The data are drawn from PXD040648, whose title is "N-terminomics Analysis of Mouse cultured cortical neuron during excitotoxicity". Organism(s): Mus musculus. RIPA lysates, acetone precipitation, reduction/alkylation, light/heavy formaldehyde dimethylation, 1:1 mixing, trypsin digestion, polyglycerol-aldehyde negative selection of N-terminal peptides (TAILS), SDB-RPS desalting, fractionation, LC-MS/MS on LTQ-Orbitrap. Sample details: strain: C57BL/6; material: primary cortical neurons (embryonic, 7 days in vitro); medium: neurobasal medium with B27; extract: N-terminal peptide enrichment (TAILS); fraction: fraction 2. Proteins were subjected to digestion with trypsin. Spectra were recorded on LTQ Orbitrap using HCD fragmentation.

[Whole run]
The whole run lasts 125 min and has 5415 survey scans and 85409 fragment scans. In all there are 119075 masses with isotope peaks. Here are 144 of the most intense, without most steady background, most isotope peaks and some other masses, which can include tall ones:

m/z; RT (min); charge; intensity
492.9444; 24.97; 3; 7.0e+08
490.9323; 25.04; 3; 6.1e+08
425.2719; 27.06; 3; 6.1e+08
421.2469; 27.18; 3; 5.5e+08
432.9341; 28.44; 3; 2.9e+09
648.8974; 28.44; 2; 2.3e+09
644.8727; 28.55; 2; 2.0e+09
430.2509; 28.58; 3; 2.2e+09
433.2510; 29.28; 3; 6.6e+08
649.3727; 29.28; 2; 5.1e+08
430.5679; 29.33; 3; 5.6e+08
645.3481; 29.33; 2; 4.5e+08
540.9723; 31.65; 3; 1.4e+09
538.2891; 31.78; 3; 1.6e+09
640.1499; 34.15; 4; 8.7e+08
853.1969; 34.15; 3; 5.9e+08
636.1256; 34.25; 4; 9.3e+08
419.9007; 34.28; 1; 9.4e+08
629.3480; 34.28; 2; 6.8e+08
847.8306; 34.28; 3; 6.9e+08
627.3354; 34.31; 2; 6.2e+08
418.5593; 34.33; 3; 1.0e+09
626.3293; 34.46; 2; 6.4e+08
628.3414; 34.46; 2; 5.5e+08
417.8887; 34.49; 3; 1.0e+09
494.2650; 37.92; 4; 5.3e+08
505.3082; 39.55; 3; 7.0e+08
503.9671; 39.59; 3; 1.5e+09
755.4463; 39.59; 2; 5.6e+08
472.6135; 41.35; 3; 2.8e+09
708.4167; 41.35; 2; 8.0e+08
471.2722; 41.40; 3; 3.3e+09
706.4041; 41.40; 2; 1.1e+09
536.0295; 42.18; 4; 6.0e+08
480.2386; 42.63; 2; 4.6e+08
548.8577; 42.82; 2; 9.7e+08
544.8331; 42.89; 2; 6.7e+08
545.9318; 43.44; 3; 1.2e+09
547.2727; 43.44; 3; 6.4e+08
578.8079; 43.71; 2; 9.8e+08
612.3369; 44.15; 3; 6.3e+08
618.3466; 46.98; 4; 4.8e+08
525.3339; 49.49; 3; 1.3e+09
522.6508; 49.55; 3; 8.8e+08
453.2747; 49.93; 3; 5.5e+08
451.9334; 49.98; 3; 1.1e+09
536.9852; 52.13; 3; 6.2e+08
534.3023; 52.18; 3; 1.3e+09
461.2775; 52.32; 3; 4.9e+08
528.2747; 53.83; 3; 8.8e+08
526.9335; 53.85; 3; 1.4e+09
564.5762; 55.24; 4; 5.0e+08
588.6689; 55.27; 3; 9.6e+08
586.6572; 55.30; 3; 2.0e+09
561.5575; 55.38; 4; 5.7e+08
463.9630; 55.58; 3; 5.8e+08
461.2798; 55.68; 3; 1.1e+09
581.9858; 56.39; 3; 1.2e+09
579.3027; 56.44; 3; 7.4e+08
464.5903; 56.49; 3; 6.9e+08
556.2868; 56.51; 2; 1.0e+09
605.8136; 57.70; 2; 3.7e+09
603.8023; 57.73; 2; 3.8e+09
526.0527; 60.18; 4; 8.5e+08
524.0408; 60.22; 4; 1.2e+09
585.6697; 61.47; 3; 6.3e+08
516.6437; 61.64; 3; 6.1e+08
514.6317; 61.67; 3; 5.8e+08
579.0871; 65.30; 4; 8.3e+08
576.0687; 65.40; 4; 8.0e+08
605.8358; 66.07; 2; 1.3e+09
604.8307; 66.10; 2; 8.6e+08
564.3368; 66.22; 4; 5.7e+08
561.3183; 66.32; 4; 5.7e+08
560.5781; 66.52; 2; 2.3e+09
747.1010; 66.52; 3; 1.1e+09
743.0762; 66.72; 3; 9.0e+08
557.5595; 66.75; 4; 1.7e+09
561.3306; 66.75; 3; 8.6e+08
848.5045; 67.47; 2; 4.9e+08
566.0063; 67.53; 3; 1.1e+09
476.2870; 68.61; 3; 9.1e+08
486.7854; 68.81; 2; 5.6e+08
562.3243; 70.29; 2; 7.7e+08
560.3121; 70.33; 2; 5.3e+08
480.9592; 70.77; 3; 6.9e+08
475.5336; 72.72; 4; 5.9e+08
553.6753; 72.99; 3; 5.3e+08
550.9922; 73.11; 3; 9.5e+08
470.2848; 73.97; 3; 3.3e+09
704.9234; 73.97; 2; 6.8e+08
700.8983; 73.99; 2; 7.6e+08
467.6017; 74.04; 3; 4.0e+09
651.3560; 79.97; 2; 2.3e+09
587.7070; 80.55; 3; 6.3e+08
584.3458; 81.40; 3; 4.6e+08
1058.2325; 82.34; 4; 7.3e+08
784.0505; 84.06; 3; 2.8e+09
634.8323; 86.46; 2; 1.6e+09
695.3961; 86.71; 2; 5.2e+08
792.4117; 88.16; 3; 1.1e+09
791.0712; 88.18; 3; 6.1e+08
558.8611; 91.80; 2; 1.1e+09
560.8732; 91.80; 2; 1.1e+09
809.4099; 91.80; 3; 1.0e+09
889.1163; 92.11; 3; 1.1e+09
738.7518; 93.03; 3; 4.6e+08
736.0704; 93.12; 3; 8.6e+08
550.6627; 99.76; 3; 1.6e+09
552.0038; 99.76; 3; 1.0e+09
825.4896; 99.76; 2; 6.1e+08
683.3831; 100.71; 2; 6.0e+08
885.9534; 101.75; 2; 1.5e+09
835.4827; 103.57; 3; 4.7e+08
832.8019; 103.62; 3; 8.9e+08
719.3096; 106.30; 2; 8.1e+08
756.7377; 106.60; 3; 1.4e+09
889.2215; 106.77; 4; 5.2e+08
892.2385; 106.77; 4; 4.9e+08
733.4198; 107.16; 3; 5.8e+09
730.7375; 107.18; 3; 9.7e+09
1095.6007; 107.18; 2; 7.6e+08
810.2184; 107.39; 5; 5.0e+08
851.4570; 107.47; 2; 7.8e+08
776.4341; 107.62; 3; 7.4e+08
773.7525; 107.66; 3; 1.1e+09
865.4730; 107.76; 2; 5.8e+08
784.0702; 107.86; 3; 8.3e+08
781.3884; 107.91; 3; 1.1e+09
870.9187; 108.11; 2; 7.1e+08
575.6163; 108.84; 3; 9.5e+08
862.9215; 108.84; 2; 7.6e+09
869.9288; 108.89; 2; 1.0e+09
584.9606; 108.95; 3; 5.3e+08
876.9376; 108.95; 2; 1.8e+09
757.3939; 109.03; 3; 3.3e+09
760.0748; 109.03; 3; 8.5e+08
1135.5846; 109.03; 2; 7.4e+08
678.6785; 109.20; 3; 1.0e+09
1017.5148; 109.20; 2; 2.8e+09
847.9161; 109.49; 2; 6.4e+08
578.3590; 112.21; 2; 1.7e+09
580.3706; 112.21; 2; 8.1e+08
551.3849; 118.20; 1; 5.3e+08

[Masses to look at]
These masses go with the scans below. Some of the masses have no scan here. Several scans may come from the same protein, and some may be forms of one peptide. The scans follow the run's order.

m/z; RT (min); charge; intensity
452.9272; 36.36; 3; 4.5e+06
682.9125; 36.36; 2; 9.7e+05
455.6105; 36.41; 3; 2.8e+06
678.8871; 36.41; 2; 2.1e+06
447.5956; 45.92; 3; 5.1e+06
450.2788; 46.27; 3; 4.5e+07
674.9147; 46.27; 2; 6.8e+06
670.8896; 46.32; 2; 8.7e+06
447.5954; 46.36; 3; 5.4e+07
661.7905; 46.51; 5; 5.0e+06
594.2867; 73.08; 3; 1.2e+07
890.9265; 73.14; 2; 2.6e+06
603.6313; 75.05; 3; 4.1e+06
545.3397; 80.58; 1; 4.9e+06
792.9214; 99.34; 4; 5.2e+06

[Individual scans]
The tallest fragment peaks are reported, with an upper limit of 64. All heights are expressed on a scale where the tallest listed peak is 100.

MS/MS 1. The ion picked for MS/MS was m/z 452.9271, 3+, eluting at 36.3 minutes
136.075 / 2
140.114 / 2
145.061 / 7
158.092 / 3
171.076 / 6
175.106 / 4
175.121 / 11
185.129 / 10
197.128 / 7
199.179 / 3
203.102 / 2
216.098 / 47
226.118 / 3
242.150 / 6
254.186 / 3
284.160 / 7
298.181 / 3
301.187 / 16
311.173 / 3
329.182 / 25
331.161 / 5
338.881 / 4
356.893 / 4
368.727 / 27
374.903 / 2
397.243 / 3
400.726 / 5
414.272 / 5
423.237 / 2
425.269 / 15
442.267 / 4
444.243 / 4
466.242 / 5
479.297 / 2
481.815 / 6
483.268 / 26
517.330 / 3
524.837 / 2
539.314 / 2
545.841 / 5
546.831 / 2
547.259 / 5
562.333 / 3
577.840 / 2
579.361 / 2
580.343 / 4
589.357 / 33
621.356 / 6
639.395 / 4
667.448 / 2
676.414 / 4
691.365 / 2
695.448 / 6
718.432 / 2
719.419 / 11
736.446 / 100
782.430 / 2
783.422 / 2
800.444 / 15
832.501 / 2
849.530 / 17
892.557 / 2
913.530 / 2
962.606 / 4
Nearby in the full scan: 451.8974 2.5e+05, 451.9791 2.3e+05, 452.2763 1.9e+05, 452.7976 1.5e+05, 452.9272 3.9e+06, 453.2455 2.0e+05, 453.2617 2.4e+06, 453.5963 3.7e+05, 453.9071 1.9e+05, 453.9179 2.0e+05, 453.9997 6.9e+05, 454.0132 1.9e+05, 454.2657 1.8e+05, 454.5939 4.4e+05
Potential peptides:
1. [+28.0313]-SSGALLPK[+28.0313]PQM[+15.9949]R | 0.40
Fragment annotation:
* 158.09 = y(1)-NH3
* 175.11 = a(2)
* 175.12 = y(1)
* 203.10 = b(2)
* 331.16 = b(4)
* 368.73 = y(6)-CH4SO^2+
* 397.24 = b(8)-NH3^2+
* 400.73 = y(6)^2+
* 444.24 = b(5)
* 483.27 = y(4)-CH4SO
* 539.31 = b(6)-H2O
* 545.84 = y(10)-CH4SO^2+
* 577.84 = y(10)^2+
* 589.36 = y(11)-CH4SO^2+
* 621.36 = y(11)^2+
* 639.40 = y(5)-CH4SO
* 736.45 = y(6)-CH4SO
* 783.42 = y(6)-NH3
* 800.44 = y(6)
* 849.53 = y(7)-CH4SO
* 913.53 = y(7)

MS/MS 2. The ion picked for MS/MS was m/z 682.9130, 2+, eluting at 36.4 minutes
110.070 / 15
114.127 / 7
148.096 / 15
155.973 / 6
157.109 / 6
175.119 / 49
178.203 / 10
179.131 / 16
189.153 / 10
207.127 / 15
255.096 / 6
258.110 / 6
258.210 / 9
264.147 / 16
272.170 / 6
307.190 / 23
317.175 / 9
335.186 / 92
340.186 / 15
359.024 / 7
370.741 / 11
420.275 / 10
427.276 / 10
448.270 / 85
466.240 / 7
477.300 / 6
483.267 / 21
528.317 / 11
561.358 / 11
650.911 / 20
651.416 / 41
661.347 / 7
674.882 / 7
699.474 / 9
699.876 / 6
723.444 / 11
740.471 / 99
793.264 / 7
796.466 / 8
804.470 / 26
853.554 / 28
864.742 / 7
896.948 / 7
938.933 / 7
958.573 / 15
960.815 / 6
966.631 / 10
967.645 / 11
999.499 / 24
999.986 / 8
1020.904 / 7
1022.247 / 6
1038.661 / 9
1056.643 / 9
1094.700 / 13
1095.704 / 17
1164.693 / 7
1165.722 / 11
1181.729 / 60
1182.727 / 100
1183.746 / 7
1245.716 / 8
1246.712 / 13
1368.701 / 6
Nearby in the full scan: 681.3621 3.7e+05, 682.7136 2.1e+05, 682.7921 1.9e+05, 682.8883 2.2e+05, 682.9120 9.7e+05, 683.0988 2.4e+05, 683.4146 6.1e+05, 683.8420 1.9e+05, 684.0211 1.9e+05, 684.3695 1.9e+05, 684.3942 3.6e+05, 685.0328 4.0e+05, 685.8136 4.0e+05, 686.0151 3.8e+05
Potential peptides:
1. [+32.0564]-SSGALLPK[+32.0564]PQM[+15.9949]R | 0.90
Fragment annotation:
* 157.11 = y(1)-H2O
* 175.12 = y(1)
* 179.13 = a(2)
* 207.13 = b(2)
* 264.15 = b(3)
* 307.19 = a(4)
* 317.18 = b(4)-H2O
* 335.19 = b(4)
* 420.28 = a(5)
* 448.27 = b(5)
* 483.27 = y(4)-CH4SO
* 561.36 = b(6)
* 650.91 = precursor-CH4SO^2+
* 740.47 = y(6)-CH4SO
* 804.47 = y(6)
* 853.55 = y(7)-CH4SO
* 1094.70 = y(10)-CH4SO
* 1095.70 = y(10)-CH4SO isotope
* 1181.73 = y(11)-CH4SO
* 1245.72 = y(11)

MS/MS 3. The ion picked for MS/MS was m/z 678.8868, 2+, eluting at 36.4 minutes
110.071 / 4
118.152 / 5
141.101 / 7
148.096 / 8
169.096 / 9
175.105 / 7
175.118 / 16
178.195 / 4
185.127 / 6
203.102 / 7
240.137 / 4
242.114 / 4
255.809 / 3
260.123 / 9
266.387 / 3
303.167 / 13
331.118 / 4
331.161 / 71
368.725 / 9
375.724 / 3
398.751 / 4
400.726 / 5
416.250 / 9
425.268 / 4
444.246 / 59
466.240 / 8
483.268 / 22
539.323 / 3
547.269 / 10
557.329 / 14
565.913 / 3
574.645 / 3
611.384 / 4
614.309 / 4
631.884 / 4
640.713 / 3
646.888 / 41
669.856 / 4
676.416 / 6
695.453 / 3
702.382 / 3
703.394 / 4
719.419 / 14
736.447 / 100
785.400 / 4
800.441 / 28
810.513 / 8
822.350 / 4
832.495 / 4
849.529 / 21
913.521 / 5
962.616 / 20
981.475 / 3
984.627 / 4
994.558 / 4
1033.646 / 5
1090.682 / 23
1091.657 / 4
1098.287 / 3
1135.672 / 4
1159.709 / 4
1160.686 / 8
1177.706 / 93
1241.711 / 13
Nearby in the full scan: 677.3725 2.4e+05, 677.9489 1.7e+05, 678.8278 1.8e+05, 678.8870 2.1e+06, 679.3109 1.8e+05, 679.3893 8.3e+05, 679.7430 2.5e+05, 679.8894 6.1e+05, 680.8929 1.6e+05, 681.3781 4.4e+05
Potential peptides:
1. [+28.0313]-SSGALLPK[+28.0313]PQM[+15.9949]R | 0.90
Fragment annotation:
* 175.11 = a(2)
* 175.12 = y(1)
* 203.10 = b(2)
* 242.11 = b(3)-H2O
* 260.12 = b(3)
* 303.17 = a(4)
* 331.16 = b(4)
* 368.73 = y(6)-CH4SO^2+
* 400.73 = y(6)^2+
* 416.25 = a(5)
* 444.25 = b(5)
* 483.27 = y(4)-CH4SO
* 539.32 = b(6)-H2O
* 547.27 = y(4)
* 557.33 = b(6)
* 646.89 = precursor-CH4SO^2+
* 703.39 = y(5)
* 736.45 = y(6)-CH4SO
* 800.44 = y(6)
* 810.51 = b(8)
* 849.53 = y(7)-CH4SO
* 913.52 = y(7)
* 962.62 = y(8)-CH4SO
* 1033.65 = y(9)-CH4SO
* 1177.71 = y(11)-CH4SO
* 1241.71 = y(11)

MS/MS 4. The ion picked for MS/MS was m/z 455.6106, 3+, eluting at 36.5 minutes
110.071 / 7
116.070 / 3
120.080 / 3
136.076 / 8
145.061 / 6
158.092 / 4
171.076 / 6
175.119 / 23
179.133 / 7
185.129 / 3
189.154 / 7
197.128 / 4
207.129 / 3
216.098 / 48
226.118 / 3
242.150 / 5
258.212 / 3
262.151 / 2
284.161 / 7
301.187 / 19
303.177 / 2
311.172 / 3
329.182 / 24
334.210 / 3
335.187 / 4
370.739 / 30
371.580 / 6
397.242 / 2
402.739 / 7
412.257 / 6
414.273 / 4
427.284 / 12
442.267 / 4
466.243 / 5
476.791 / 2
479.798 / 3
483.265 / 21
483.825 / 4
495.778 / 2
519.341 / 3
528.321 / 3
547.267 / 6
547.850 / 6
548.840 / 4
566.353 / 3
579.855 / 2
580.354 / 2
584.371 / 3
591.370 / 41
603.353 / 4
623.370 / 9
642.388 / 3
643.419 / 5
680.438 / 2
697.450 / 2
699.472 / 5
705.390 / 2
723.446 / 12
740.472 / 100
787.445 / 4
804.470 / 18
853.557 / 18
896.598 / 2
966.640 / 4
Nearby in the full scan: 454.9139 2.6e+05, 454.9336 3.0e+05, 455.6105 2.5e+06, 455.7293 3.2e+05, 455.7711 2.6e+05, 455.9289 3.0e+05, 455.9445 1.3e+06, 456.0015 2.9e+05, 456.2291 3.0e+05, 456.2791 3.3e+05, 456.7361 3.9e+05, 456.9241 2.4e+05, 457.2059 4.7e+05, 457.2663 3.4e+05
The same neutral mass as scan 2, at another charge and at about the same time. Recurring here: scan 2's b(2), b(4), y(1) and y(6).
Potential peptides:
1. [+32.0564]-SSGALLPK[+32.0564]PQM[+15.9949]R | 0.90
Fragment annotation:
* 158.09 = y(1)-NH3
* 175.12 = y(1)
* 179.13 = a(2)
* 207.13 = b(2)
* 335.19 = b(4)
* 370.74 = y(6)-CH4SO^2+
* 402.74 = y(6)^2+
* 483.27 = y(4)-CH4SO
* 547.27 = y(4)
* 547.85 = y(10)-CH4SO^2+
* 579.86 = y(10)^2+
* 580.35 = y(10)^2+ isotope
* 591.37 = y(11)-CH4SO^2+
* 623.37 = y(11)^2+
* 643.42 = y(5)-CH4SO
* 740.47 = y(6)-CH4SO
* 787.45 = y(6)-NH3
* 804.47 = y(6)
* 853.56 = y(7)-CH4SO
* 966.64 = y(8)-CH4SO

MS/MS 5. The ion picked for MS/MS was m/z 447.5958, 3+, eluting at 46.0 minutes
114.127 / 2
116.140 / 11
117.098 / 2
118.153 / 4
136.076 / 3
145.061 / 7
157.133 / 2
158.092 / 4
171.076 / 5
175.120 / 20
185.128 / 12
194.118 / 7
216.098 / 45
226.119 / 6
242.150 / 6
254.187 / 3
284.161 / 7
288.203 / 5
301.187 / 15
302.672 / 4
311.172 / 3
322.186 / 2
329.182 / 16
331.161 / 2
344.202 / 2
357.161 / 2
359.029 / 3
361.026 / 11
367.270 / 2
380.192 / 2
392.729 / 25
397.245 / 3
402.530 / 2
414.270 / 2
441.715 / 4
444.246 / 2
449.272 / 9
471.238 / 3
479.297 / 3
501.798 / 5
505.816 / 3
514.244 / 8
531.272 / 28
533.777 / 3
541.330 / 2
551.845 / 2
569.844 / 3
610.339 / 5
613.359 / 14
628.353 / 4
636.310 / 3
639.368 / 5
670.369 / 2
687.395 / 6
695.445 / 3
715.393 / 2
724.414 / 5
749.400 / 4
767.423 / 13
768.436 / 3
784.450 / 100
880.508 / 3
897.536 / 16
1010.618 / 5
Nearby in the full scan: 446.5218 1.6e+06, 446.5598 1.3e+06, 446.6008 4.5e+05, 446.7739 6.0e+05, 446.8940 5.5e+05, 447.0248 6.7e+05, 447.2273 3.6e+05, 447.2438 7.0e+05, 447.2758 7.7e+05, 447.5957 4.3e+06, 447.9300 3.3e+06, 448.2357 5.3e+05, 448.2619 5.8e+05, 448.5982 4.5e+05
Compared with scan 3, this peptide measures about 15.99 Da lighter. Shared peaks include that scan's b(4), b(5) and y(1). Moved by the same mass, divided by the ion's charge: that scan's y(4) to 531.27, y(5) to 687.40, y(6) to 784.45, y(6)^2+ to 392.73, y(7) to 897.54.
Potential peptides:
1. [+28.0313]-SSGALLPK[+28.0313]PQMR | 0.90
Fragment annotation:
* 145.06 = internal SG
* 157.13 = internal AL-CO
* 158.09 = y(1)-NH3
* 175.12 = y(1)
* 185.13 = internal AL
* 216.10 = internal SGA
* 226.12 = internal PQ
* 242.15 = internal GAL
* 254.19 = internal PK[+28.0313]
* 329.18 = internal SGAL
* 331.16 = b(4)
* 344.20 = y(5)^2+
* 357.16 = internal PQM
* 367.27 = internal LPK[+28.0313]
* 392.73 = y(6)^2+
* 397.25 = b(8)-NH3^2+
* 444.25 = b(5)
* 449.27 = y(7)^2+
* 479.30 = internal PK[+28.0313]PQ
* 505.82 = y(8)^2+
* 514.24 = y(4)-NH3
* 531.27 = y(4)
* 541.33 = y(9)^2+
* 569.84 = y(10)^2+
* 610.34 = internal PK[+28.0313]PQM
* 613.36 = y(11)^2+
* 670.37 = y(5)-NH3
* 687.40 = y(5)
* 767.42 = y(6)-NH3
* 784.45 = y(6)
* 880.51 = y(7)-NH3
* 897.54 = y(7)
* 1010.62 = y(8)

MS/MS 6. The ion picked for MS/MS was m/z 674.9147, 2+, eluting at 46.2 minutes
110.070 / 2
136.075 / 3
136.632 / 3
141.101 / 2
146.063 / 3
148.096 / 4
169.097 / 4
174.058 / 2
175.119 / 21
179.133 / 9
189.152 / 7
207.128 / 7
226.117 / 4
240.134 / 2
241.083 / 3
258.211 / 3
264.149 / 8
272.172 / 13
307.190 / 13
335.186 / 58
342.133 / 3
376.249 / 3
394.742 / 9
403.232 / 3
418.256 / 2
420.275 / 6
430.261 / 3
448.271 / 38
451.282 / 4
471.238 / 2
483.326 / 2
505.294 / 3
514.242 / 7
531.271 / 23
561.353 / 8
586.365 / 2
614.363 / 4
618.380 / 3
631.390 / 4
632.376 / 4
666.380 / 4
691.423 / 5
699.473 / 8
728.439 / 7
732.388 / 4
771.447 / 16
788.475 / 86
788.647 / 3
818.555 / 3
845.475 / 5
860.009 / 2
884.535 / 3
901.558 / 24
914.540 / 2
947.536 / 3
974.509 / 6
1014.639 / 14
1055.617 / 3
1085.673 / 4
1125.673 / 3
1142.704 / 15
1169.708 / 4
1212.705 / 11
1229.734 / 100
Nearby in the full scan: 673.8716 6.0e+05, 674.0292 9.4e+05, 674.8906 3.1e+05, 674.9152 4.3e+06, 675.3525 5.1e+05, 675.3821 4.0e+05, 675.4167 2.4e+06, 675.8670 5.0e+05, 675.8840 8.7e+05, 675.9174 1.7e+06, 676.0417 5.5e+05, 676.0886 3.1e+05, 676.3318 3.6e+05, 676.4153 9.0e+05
Relative to scan 4, the neutral mass is about 16.00 Da lighter. Recurring here: that scan's b(2), b(4) and y(1). Shifted by that mass, divided by the ion's charge: scan 4's y(4) to 531.27, y(6) to 788.48, y(6)^2+ to 394.74.
Potential peptides:
1. [+32.0564]-SSGALLPK[+32.0564]PQMR | 0.90
Fragment annotation:
* 175.12 = y(1)
* 179.13 = a(2)
* 207.13 = b(2)
* 226.12 = internal PQ
* 258.21 = internal PK[+32.0564]
* 264.15 = b(3)
* 307.19 = a(4)
* 335.19 = b(4)
* 394.74 = y(6)^2+
* 420.28 = a(5)
* 430.26 = b(5)-H2O
* 448.27 = b(5)
* 451.28 = y(7)^2+
* 483.33 = internal PK[+32.0564]PQ
* 514.24 = y(4)-NH3
* 531.27 = y(4)
* 561.35 = b(6)
* 614.36 = internal PK[+32.0564]PQM
* 691.42 = y(5)
* 771.45 = y(6)-NH3
* 788.48 = y(6)
* 818.56 = b(8)
* 884.54 = y(7)-NH3
* 901.56 = y(7)
* 1014.64 = y(8)
* 1085.67 = y(9)
* 1125.67 = y(10)-NH3
* 1142.70 = y(10)
* 1212.71 = y(11)-NH3
* 1229.73 = y(11)

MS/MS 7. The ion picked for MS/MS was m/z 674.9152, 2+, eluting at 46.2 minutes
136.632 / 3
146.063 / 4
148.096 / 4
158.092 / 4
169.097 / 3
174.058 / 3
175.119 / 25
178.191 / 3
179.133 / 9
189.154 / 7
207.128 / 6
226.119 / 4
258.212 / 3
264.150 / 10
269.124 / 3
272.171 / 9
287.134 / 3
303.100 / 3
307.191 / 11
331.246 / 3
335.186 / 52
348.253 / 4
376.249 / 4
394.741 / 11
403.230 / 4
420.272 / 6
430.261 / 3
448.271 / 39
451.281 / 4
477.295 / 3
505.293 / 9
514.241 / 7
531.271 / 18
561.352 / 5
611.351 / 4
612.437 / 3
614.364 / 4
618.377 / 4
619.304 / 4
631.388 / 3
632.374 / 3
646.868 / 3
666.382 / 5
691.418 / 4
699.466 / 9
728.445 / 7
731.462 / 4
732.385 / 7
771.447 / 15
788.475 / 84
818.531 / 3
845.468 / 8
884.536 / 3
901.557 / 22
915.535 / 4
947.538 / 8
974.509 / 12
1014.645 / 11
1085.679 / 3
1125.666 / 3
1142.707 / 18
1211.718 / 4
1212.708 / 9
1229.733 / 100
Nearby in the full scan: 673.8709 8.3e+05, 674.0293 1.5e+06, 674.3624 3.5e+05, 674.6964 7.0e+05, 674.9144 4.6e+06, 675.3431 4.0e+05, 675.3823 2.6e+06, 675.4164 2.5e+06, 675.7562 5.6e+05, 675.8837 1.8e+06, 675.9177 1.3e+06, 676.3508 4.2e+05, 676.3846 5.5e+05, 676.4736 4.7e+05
Same precursor as scan 6 and at about the same time. Shared peaks include that scan's y(6), y(6)^2+, y(7), y(7)^2+, y(8), y(9), y(10) and y(11).
Potential peptides:
1. [+32.0564]-SSGALLPK[+32.0564]PQMR | 0.90
Fragment annotation:
* 158.09 = y(1)-NH3
* 175.12 = y(1)
* 179.13 = a(2)
* 207.13 = b(2)
* 226.12 = internal PQ
* 258.21 = internal PK[+32.0564]
* 264.15 = b(3)
* 307.19 = a(4)
* 335.19 = b(4)
* 394.74 = y(6)^2+
* 420.27 = a(5)
* 430.26 = b(5)-H2O
* 448.27 = b(5)
* 451.28 = y(7)^2+
* 514.24 = y(4)-NH3
* 531.27 = y(4)
* 561.35 = b(6)
* 614.36 = internal PK[+32.0564]PQM
* 691.42 = y(5)
* 771.45 = y(6)-NH3
* 788.48 = y(6)
* 884.54 = y(7)-NH3
* 901.56 = y(7)
* 1014.65 = y(8)
* 1085.68 = y(9)
* 1125.67 = y(10)-NH3
* 1142.71 = y(10)
* 1211.72 = y(11)-H2O
* 1212.71 = y(11)-NH3
* 1229.73 = y(11)

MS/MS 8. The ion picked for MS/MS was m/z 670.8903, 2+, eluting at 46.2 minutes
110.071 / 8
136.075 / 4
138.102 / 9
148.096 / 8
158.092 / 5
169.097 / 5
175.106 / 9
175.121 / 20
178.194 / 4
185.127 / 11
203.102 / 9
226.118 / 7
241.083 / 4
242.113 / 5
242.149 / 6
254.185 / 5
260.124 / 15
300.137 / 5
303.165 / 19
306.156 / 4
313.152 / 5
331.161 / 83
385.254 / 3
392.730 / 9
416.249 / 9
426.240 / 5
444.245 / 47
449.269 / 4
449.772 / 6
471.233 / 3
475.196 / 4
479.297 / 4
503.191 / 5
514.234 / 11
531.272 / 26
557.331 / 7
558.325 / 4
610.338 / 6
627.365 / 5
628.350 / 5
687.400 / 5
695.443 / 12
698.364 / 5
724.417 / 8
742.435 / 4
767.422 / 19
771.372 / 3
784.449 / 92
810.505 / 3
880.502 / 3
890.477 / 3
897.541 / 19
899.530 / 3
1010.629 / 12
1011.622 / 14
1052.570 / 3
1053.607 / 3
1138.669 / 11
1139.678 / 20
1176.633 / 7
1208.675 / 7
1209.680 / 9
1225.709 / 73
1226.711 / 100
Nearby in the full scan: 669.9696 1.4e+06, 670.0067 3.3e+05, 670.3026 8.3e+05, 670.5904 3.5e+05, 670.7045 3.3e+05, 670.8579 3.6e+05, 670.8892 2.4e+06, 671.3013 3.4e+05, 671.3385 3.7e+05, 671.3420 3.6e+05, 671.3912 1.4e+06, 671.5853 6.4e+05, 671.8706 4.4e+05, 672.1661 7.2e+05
The same neutral mass as scan 5, in a different charge state and at about the same time. Shared peaks include scan 5's y(1), y(4), y(5), y(6), y(6)^2+, y(7), y(7)^2+ and y(8).
Potential peptides:
1. [+28.0313]-SSGALLPK[+28.0313]PQMR | 0.90
Fragment annotation:
* 158.09 = y(1)-NH3
* 175.11 = a(2)
* 175.12 = y(1)
* 185.13 = internal AL
* 203.10 = b(2)
* 226.12 = internal PQ
* 242.11 = b(3)-H2O
* 242.15 = internal GAL
* 254.19 = internal PK[+28.0313]
* 260.12 = b(3)
* 303.17 = a(4)
* 306.16 = y(2)
* 313.15 = b(4)-H2O
* 331.16 = b(4)
* 392.73 = y(6)^2+
* 416.25 = a(5)
* 426.24 = b(5)-H2O
* 444.25 = b(5)
* 449.27 = y(7)^2+
* 479.30 = internal PK[+28.0313]PQ
* 531.27 = y(4)
* 557.33 = b(6)
* 610.34 = internal PK[+28.0313]PQM
* 687.40 = y(5)
* 767.42 = y(6)-NH3
* 784.45 = y(6)
* 810.51 = b(8)
* 880.50 = y(7)-NH3
* 897.54 = y(7)
* 1010.63 = y(8)
* 1138.67 = y(10)
* 1208.68 = y(11)-NH3
* 1209.68 = y(11)-NH3 isotope
* 1225.71 = y(11)
* 1226.71 = y(11) isotope

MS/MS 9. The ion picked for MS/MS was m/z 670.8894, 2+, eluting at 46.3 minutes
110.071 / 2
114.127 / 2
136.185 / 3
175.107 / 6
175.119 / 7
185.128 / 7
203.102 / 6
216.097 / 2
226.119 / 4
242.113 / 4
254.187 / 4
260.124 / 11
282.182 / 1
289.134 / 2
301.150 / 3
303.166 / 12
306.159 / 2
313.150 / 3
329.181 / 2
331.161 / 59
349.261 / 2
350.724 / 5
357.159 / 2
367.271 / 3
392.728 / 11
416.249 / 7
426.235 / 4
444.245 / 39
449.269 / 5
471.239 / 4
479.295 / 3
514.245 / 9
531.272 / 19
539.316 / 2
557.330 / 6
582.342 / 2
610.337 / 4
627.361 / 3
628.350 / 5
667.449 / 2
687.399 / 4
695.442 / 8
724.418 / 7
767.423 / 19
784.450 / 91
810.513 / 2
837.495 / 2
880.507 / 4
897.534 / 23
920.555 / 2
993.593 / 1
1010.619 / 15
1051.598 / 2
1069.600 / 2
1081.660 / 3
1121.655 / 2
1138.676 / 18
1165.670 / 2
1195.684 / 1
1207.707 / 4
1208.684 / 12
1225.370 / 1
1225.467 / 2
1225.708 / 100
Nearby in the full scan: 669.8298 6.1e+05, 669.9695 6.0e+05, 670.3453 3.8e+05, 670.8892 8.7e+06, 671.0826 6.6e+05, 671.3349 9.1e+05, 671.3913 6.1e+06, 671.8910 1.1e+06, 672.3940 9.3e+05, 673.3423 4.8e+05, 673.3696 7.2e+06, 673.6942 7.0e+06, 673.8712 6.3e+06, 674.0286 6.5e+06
Same neutral mass as scan 5, at another charge and at about the same time. Shared peaks include scan 5's y(1), y(4), y(5), y(6), y(6)^2+, y(7), y(7)^2+ and y(8).
Potential peptides:
1. [+28.0313]-SSGALLPK[+28.0313]PQMR | 0.90
Fragment annotation:
* 175.11 = a(2)
* 175.12 = y(1)
* 185.13 = internal AL
* 203.10 = b(2)
* 216.10 = internal SGA
* 226.12 = internal PQ
* 242.11 = b(3)-H2O
* 254.19 = internal PK[+28.0313]
* 260.12 = b(3)
* 289.13 = y(2)-NH3
* 303.17 = a(4)
* 306.16 = y(2)
* 313.15 = b(4)-H2O
* 329.18 = internal SGAL
* 331.16 = b(4)
* 357.16 = internal PQM
* 367.27 = internal LPK[+28.0313]
* 392.73 = y(6)^2+
* 416.25 = a(5)
* 426.24 = b(5)-H2O
* 444.25 = b(5)
* 449.27 = y(7)^2+
* 479.30 = internal PK[+28.0313]PQ
* 514.25 = y(4)-NH3
* 531.27 = y(4)
* 539.32 = b(6)-H2O
* 557.33 = b(6)
* 610.34 = internal PK[+28.0313]PQM
* 687.40 = y(5)
* 767.42 = y(6)-NH3
* 784.45 = y(6)
* 810.51 = b(8)
* 880.51 = y(7)-NH3
* 897.53 = y(7)
* 993.59 = y(8)-NH3
* 1010.62 = y(8)
* 1081.66 = y(9)
* 1121.66 = y(10)-NH3
* 1138.68 = y(10)
* 1207.71 = y(11)-H2O
* 1208.68 = y(11)-NH3
* 1225.71 = y(11)

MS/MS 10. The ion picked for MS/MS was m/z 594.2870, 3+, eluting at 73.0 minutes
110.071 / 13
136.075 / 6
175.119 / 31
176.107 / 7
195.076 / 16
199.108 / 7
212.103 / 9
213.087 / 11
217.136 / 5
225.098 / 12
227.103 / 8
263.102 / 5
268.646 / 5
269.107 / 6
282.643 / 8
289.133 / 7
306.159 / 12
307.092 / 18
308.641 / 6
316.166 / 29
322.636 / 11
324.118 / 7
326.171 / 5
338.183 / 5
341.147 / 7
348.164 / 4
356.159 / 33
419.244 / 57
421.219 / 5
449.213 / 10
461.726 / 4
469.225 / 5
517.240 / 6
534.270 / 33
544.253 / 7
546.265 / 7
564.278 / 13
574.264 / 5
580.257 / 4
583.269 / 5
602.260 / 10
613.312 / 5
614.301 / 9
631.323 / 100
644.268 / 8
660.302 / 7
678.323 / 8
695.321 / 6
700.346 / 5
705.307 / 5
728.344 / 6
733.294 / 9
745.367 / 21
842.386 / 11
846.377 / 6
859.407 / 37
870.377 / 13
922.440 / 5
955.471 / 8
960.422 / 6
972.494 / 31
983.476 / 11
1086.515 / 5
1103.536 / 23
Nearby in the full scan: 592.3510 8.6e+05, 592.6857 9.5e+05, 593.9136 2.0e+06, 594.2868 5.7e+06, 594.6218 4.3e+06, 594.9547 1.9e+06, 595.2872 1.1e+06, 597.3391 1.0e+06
Potential peptides:
1. NPEISHMLNNPDIMR | 0.99
Fragment annotation:
* 110.07 = Imm-H
* 175.12 = y(1)
* 195.08 = b(2)-NH3
* 199.11 = internal PE-CO
* 212.10 = b(2)
* 213.09 = internal PD
* 225.10 = internal SH
* 227.10 = internal PE
* 269.11 = internal HM
* 289.13 = y(2)-NH3
* 306.16 = y(2)
* 316.17 = y(5)^2+
* 324.12 = b(3)-NH3
* 326.17 = internal PDI
* 338.18 = internal ISH
* 341.15 = b(3)
* 419.24 = y(3)
* 461.73 = b(8)^2+
* 469.23 = internal ISHM
* 517.24 = y(4)-NH3
* 534.27 = y(4)
* 564.28 = internal PEISH
* 613.31 = y(5)-H2O
* 614.30 = y(5)-NH3
* 631.32 = y(5)
* 678.32 = b(6)
* 695.32 = internal PEISHM
* 728.34 = y(6)-NH3
* 745.37 = y(6)
* 842.39 = y(7)-NH3
* 859.41 = y(7)
* 922.44 = b(8)
* 955.47 = y(8)-NH3
* 972.49 = y(8)
* 1086.52 = y(9)-NH3
* 1103.54 = y(9)

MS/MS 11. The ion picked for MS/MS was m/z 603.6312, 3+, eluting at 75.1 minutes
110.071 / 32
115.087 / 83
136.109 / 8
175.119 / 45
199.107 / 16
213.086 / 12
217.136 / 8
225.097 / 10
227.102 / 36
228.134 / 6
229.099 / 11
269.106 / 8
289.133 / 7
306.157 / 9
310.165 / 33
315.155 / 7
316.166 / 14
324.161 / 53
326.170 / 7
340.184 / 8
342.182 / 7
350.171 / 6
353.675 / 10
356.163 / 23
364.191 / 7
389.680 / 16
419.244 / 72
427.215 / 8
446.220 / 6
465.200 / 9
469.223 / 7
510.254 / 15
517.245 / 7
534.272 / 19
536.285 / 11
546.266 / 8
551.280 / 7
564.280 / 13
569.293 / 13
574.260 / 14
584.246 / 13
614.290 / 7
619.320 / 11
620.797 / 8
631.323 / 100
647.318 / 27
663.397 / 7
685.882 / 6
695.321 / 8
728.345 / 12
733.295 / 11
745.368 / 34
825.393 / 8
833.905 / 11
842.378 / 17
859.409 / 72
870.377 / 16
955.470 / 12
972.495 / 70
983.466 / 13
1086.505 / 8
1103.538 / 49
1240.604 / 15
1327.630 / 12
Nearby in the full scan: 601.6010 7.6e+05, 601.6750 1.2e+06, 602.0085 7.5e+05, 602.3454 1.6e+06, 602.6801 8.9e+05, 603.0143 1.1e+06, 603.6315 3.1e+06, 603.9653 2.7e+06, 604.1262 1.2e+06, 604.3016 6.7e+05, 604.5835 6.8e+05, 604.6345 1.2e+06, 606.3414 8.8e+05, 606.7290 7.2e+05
Relative to scan 10, the neutral mass is about 28.03 Da heavier. Recurring here: that scan's y(3), y(4), y(5), y(5)^2+, y(6), y(7), y(8) and y(9).
Potential peptides:
1. [+28.0313]-NPEISHMLNNPDIMR | 0.90
Fragment annotation:
* 110.07 = Imm-H
* 115.09 = a(1)
* 175.12 = y(1)
* 199.11 = internal PE-CO
* 213.09 = internal PD
* 225.10 = internal SH
* 227.10 = internal PE
* 228.13 = internal LN
* 269.11 = internal HM
* 289.13 = y(2)-NH3
* 306.16 = y(2)
* 316.17 = y(5)^2+
* 326.17 = internal PDI
* 340.18 = internal PEI
* 353.68 = b(6)^2+
* 419.24 = y(3)
* 469.22 = internal ISHM
* 517.25 = y(4)-NH3
* 534.27 = y(4)
* 551.28 = b(5)-H2O
* 564.28 = internal PEISH
* 569.29 = b(5)
* 620.80 = y(10)^2+
* 631.32 = y(5)
* 695.32 = internal PEISHM
* 728.35 = y(6)-NH3
* 745.37 = y(6)
* 825.39 = y(14)-NH3^2+
* 833.91 = y(14)^2+
* 842.38 = y(7)-NH3
* 859.41 = y(7)
* 955.47 = y(8)-NH3
* 972.50 = y(8)
* 1086.51 = y(9)-NH3
* 1103.54 = y(9)
* 1240.60 = y(10)
* 1327.63 = y(11)

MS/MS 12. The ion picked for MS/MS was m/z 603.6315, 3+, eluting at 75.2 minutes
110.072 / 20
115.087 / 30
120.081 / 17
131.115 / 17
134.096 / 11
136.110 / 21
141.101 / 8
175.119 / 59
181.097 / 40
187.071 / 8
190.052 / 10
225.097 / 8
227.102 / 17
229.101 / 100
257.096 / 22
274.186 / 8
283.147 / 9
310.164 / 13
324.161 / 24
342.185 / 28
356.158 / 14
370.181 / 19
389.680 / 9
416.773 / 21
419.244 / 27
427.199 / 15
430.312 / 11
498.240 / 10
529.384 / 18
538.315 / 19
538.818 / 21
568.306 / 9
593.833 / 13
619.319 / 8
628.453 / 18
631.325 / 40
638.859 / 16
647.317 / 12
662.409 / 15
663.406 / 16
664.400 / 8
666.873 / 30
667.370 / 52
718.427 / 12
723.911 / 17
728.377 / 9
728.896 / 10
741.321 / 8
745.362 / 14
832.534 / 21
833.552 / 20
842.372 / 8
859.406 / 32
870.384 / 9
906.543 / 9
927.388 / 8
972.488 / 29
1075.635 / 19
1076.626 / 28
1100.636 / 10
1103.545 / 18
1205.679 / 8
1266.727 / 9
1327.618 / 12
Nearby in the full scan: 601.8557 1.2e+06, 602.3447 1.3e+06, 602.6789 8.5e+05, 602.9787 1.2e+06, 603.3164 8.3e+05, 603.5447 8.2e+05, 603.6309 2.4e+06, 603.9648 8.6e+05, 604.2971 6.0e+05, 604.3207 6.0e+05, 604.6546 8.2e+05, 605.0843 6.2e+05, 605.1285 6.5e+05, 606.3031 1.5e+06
The same precursor as scan 11 and at about the same time. Recurring here: that scan's y(1), y(3), y(5), y(6), y(7), y(8), y(9) and y(11).
Potential peptides:
1. [+28.0313]-NPEISHMLNNPDIMR | 0.85
Fragment annotation:
* 110.07 = Imm-H
* 115.09 = a(1)
* 175.12 = y(1)
* 419.24 = y(3)
* 631.33 = y(5)
* 745.36 = y(6)
* 842.37 = y(7)-NH3
* 859.41 = y(7)
* 972.49 = y(8)
* 1103.55 = y(9)
* 1327.62 = y(11)

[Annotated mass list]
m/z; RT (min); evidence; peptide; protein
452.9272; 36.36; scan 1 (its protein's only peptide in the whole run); [+28.0313]-SSGALLPK[+28.0313]PQM[+15.9949]R (only a guess); Cox6c, if the peptide is right (rests on one peptide)
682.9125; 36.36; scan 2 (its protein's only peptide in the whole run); [+32.0564]-SSGALLPK[+32.0564]PQM[+15.9949]R; Cox6c (rests on one peptide)
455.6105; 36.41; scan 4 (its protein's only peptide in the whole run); [+32.0564]-SSGALLPK[+32.0564]PQM[+15.9949]R; Cox6c (rests on one peptide)
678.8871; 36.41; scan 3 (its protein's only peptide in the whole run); [+28.0313]-SSGALLPK[+28.0313]PQM[+15.9949]R; Cox6c (rests on one peptide)
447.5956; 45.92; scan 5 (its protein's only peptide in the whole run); [+28.0313]-SSGALLPK[+28.0313]PQMR; Cox6c (rests on one peptide)
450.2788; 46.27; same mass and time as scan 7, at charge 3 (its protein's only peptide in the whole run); [+32.0564]-SSGALLPK[+32.0564]PQMR; Cox6c (rests on one peptide)
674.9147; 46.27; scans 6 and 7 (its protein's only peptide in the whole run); [+32.0564]-SSGALLPK[+32.0564]PQMR; Cox6c (rests on one peptide)
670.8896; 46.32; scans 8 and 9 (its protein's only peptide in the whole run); [+28.0313]-SSGALLPK[+28.0313]PQMR; Cox6c (rests on one peptide)
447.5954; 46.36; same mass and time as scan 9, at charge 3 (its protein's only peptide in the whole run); [+28.0313]-SSGALLPK[+28.0313]PQMR; Cox6c (rests on one peptide)
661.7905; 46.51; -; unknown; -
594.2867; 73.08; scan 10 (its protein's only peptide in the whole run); NPEISHMLNNPDIMR; Ubqln1 (rests on one peptide)
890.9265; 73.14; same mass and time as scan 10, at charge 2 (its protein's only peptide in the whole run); NPEISHMLNNPDIMR; Ubqln1 (rests on one peptide)
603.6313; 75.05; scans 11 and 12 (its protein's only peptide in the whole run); [+28.0313]-NPEISHMLNNPDIMR; Ubqln1 (rests on one peptide)
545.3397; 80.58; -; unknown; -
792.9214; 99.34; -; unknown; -